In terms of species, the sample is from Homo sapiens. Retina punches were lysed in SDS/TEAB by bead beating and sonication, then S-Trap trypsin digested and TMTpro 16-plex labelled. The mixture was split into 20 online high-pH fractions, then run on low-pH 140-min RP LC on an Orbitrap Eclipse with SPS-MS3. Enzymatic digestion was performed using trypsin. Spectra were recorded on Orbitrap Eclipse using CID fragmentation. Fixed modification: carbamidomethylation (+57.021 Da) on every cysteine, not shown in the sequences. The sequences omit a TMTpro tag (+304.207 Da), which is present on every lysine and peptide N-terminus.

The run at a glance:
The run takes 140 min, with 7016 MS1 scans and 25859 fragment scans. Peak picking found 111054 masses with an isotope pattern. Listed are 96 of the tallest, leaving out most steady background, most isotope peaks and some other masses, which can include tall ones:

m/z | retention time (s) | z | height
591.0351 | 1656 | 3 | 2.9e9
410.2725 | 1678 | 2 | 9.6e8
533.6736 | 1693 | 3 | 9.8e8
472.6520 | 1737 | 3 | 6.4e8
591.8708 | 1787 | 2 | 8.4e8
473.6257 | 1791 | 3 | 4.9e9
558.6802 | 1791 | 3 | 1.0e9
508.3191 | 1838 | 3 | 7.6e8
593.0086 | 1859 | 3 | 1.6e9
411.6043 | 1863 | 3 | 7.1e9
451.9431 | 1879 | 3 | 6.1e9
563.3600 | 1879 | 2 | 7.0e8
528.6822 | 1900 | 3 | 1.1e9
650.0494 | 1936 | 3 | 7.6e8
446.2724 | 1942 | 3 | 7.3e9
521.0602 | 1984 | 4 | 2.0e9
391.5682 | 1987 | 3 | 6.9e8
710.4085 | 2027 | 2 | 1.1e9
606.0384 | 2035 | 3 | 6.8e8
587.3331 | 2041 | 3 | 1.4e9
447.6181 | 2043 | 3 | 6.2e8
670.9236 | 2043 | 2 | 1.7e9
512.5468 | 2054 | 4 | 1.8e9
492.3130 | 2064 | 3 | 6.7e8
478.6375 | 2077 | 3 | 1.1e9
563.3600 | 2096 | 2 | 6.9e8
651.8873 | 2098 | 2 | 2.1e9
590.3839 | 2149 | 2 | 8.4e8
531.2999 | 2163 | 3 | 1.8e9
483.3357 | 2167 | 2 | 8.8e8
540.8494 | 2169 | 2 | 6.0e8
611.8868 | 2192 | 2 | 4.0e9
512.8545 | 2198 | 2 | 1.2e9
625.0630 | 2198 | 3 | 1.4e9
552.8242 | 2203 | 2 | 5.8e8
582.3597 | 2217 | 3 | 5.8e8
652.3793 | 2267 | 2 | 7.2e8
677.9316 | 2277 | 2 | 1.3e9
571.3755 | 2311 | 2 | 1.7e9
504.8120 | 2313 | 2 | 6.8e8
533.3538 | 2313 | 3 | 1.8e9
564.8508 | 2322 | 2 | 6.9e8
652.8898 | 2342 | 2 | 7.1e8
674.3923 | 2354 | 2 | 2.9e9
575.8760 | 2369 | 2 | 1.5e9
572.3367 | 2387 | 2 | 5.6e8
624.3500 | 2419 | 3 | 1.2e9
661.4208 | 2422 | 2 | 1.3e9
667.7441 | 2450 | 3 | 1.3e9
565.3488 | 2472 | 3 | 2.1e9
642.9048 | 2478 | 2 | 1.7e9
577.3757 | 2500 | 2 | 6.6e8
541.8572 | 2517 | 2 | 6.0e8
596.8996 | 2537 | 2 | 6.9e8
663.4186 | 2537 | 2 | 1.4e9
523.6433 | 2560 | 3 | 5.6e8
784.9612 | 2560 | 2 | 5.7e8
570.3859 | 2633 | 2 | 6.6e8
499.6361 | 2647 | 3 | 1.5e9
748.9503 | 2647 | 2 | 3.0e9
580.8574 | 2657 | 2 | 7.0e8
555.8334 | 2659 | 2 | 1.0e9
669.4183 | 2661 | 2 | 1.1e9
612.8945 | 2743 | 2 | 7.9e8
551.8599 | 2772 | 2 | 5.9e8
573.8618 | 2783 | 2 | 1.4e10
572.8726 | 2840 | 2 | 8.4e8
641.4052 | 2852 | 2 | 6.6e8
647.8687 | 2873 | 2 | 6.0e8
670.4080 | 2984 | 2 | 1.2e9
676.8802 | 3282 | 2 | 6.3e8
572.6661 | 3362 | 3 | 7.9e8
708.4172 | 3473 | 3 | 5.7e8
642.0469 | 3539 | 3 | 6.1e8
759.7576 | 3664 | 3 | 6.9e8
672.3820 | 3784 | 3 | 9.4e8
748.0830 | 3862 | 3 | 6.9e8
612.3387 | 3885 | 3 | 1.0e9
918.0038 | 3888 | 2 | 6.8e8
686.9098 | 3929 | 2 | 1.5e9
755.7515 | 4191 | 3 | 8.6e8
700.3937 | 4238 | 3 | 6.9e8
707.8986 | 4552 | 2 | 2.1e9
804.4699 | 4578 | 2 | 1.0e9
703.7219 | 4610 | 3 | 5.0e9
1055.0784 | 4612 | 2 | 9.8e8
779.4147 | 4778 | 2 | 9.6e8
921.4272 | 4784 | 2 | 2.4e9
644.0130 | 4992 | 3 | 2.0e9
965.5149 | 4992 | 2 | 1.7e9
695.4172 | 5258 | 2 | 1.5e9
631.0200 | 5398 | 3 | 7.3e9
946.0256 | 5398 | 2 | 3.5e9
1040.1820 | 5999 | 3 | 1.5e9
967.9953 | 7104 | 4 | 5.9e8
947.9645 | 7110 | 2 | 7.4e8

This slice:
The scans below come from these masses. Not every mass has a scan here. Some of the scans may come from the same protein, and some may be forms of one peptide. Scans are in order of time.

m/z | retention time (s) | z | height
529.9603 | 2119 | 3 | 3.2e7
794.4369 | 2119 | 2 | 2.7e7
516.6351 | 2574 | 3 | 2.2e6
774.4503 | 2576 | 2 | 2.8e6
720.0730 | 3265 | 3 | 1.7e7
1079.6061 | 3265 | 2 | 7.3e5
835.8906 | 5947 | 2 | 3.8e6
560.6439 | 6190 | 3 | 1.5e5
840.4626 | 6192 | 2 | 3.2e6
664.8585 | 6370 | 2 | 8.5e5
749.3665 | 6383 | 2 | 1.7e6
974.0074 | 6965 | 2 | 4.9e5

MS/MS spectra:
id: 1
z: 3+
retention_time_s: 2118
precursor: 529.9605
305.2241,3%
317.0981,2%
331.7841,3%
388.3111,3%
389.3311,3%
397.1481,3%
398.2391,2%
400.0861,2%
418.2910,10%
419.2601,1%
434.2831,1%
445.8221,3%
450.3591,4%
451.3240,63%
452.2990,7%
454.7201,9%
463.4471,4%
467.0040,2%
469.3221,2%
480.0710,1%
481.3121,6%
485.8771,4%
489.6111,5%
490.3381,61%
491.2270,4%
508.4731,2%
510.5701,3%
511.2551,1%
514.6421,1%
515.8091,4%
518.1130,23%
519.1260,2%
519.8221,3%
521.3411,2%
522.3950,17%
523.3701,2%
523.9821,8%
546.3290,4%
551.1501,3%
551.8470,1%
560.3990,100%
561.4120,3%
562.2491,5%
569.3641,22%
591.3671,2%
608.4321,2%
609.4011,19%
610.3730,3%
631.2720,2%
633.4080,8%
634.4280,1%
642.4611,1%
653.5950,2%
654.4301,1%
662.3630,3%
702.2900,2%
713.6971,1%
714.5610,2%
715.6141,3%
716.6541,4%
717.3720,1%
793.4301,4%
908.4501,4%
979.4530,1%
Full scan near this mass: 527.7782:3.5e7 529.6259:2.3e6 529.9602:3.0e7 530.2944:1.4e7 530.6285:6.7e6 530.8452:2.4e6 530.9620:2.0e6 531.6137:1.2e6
Fragment matches:
398.2391 → y5 2+
418.2910 → b1
434.2831 → y1-NH3
451.3240 → y1
523.9821 → p-H2O 3+
591.3671 → y3-H2O
609.4011 → y3
633.4080 → b4
793.4301 → b5
908.4501 → b6
979.4530 → b7
Putative IDs:
* ISGACDASAK | 0.99
From: Guanine nucleotide-binding protein G(I)/G(S)/G(T) subunit beta-3 (GNB3, P16520)

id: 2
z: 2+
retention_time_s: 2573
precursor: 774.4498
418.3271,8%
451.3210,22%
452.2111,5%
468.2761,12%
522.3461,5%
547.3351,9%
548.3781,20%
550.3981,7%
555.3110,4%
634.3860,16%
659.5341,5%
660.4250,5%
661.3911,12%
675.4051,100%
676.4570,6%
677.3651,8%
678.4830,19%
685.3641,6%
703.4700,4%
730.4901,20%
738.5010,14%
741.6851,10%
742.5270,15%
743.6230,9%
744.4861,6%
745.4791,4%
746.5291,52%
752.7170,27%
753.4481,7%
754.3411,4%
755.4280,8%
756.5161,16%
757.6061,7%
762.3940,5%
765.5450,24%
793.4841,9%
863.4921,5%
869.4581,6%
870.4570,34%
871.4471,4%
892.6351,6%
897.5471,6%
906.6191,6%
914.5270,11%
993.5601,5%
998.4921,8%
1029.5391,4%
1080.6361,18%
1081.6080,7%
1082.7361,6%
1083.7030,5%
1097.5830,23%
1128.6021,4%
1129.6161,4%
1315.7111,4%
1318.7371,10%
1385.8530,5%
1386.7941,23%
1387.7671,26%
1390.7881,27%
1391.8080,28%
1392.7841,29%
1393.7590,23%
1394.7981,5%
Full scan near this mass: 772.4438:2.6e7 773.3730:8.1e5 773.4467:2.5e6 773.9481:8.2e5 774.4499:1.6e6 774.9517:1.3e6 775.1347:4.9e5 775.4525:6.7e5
Fragment matches:
451.3210 → y1
468.2761 → b1
550.3981 → y2
555.3110 → b2
755.4280 → b4
793.4841 → y4
870.4570 → b5
871.4471 → b5 iso1
993.5601 → y6
998.4921 → b6
1080.6361 → y7
1097.5830 → b7
Putative IDs:
* YSTVDQVK | 0.99
From: Ceruloplasmin (CP, P00450)

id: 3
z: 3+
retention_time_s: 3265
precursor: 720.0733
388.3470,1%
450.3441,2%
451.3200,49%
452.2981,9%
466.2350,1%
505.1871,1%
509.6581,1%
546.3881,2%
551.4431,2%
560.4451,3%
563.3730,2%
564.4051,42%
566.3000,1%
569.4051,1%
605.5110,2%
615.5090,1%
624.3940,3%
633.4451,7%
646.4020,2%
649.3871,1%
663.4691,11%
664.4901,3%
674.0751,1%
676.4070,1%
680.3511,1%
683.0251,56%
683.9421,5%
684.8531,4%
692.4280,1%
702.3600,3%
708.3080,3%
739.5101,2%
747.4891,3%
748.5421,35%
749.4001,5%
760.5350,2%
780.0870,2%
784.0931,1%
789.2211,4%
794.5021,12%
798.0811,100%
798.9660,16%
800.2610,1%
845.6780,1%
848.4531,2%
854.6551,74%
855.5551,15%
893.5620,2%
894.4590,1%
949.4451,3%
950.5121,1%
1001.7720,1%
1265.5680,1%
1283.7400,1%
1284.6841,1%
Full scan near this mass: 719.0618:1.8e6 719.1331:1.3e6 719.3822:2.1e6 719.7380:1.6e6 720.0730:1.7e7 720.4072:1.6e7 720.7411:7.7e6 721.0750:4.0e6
Fragment matches:
451.3200 → y1
546.3881 → y2-H2O
564.4051 → y2
663.4691 → y3
794.5021 → y4
798.9660 → y13 2+
848.4531 → b7
893.5620 → y5
Putative IDs:
* AEGGGATTSTQVMVIK | 0.90
From: Methyl-CpG-binding protein 2 (MECP2, P51608)

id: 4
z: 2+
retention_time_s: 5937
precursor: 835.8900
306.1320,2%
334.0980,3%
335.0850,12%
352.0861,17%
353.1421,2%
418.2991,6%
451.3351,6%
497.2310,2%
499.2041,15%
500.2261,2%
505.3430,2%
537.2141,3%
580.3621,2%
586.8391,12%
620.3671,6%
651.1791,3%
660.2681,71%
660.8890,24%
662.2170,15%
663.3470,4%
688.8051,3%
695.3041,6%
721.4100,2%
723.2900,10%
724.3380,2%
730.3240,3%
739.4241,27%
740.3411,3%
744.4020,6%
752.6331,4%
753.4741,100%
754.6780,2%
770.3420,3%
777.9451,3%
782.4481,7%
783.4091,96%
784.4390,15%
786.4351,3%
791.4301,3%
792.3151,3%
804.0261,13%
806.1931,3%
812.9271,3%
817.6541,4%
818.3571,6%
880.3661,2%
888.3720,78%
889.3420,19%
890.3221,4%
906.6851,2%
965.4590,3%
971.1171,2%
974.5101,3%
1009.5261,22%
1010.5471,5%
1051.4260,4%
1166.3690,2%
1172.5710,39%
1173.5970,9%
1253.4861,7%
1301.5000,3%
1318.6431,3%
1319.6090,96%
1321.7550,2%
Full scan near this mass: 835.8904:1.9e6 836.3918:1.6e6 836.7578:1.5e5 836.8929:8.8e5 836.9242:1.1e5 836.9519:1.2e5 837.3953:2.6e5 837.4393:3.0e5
Fragment matches:
418.2991 → b1
499.2041 → y3
505.3430 → b2
620.3671 → b3
723.2900 → int. PEYM(ox)W
783.4091 → b4
888.3720 → y6
1009.5261 → b6
1051.4260 → y7
1172.5710 → b7
1253.4861 → y9
1319.6090 → b8
Putative IDs:
* LSDYPEYM(ox)WF | 0.99
From: 1-acyl-sn-glycerol-3-phosphate acyltransferase gamma (AGPAT3, Q9NRZ7)

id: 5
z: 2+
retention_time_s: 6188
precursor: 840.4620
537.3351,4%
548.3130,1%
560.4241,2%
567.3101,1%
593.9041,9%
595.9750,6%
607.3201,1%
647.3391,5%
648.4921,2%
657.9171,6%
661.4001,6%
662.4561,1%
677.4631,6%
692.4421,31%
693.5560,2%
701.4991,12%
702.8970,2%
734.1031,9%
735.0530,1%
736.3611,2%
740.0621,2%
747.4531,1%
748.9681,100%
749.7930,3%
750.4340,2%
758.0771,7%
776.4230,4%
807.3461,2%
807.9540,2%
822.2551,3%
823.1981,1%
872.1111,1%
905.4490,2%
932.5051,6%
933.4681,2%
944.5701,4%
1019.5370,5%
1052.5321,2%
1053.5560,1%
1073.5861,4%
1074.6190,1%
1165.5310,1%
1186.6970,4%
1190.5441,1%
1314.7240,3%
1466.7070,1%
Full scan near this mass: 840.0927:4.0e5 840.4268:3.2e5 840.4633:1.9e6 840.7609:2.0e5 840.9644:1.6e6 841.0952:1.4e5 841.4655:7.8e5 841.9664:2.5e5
Fragment matches:
548.3130 → b3
661.4001 → b4
736.3611 → y6
932.5051 → y8
944.5701 → b7
1019.5370 → y9
1073.5861 → b8
1186.6970 → b9
1314.7240 → b10
Putative IDs:
* DGALSPVELQSLF | 0.90
From: Mitochondrial Rho GTPase 2 (RHOT2, Q8IXI1)

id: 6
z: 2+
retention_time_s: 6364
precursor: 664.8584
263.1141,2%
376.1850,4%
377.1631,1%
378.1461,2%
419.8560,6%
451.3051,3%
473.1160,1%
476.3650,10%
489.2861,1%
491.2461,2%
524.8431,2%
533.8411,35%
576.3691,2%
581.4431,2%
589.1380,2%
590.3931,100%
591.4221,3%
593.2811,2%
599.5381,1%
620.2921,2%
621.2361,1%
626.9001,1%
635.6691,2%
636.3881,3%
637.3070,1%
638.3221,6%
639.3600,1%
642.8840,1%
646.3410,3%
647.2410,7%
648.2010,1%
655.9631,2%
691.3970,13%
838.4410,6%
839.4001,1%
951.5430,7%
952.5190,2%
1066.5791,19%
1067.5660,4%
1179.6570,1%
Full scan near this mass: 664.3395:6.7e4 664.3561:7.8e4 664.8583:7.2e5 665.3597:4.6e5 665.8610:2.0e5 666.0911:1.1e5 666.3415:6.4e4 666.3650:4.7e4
Fragment matches:
376.1850 → int. FLD
491.2461 → y4
638.3221 → y5
691.3970 → b4
838.4410 → b5
951.5430 → b6
1066.5791 → b7
1067.5660 → b7 iso1
1179.6570 → b8
Putative IDs:
* DTGIFLDLM | 0.99
From: X-ray repair cross-complementing protein 6 (XRCC6, P12956)

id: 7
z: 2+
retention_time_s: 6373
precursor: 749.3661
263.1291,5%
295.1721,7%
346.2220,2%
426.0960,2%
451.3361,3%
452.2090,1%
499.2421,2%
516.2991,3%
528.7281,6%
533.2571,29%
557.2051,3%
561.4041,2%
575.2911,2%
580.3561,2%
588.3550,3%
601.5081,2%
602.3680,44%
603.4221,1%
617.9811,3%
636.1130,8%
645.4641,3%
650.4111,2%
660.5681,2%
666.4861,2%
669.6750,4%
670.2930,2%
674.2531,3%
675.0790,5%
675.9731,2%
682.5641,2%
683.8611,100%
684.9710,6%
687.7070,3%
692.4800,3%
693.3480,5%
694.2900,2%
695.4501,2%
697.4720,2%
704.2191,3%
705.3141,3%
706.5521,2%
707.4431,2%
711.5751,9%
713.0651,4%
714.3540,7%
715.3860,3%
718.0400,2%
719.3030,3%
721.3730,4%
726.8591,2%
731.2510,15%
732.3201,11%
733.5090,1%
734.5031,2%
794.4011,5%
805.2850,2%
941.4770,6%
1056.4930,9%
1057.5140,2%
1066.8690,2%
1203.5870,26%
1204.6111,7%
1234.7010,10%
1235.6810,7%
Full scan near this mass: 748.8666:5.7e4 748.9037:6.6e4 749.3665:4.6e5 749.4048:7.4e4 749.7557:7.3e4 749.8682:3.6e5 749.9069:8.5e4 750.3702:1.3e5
Fragment matches:
295.1721 → y2
693.3480 → b3
794.4011 → b4
941.4770 → b5
1056.4930 → b6
1057.5140 → b6 iso1
1203.5870 → b7
Putative IDs:
* CDLTFDFYL | 0.90
From: Sulfotransferase 4A1 (SULT4A1, Q9BR01)

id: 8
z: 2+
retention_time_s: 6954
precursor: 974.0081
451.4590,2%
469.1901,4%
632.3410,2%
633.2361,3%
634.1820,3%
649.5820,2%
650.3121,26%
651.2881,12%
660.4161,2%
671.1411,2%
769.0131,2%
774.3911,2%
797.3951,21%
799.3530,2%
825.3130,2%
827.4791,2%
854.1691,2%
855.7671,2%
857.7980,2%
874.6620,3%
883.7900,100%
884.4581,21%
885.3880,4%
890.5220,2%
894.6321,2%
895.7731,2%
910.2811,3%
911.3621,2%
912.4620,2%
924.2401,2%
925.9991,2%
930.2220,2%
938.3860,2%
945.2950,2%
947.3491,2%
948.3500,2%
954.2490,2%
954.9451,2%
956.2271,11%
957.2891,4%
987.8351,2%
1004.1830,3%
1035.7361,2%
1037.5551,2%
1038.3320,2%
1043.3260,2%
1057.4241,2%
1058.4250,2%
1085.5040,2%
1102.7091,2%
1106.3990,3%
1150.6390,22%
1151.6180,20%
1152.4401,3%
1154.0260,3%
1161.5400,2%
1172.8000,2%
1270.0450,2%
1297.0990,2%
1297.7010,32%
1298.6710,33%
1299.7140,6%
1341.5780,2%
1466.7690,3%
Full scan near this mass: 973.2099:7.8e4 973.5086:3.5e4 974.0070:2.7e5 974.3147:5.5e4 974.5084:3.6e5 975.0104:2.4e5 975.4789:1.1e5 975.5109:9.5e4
Fragment matches:
650.3121 → y6
660.4161 → b3
797.3951 → y7
1037.5551 → b6
1150.6390 → b7
1297.7010 → b8
Putative IDs:
* ELIDDFIFPASNVY | 0.65
From: Ubiquitin carboxyl-terminal hydrolase 9X (USP9X, Q93008), if the peptide is right

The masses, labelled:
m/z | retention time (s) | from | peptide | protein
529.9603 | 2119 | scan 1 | ISGACDASAK | GNB3
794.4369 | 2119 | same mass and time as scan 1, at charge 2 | ISGACDASAK | GNB3
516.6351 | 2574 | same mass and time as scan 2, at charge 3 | YSTVDQVK | CP
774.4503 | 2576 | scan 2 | YSTVDQVK | CP
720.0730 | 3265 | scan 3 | AEGGGATTSTQVMVIK | MECP2
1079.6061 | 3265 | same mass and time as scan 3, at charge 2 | AEGGGATTSTQVMVIK | MECP2
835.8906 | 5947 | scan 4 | LSDYPEYM(ox)WF | AGPAT3
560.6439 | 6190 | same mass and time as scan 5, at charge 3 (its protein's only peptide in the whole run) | DGALSPVELQSLF | RHOT2 (rests on one peptide)
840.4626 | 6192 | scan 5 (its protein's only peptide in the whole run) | DGALSPVELQSLF | RHOT2 (rests on one peptide)
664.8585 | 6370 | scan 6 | DTGIFLDLM | XRCC6
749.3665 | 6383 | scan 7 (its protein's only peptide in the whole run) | CDLTFDFYL | SULT4A1 (rests on one peptide)
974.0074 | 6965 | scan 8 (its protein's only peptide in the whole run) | ELIDDFIFPASNVY (uncertain) | USP9X, if the peptide is right (rests on one peptide)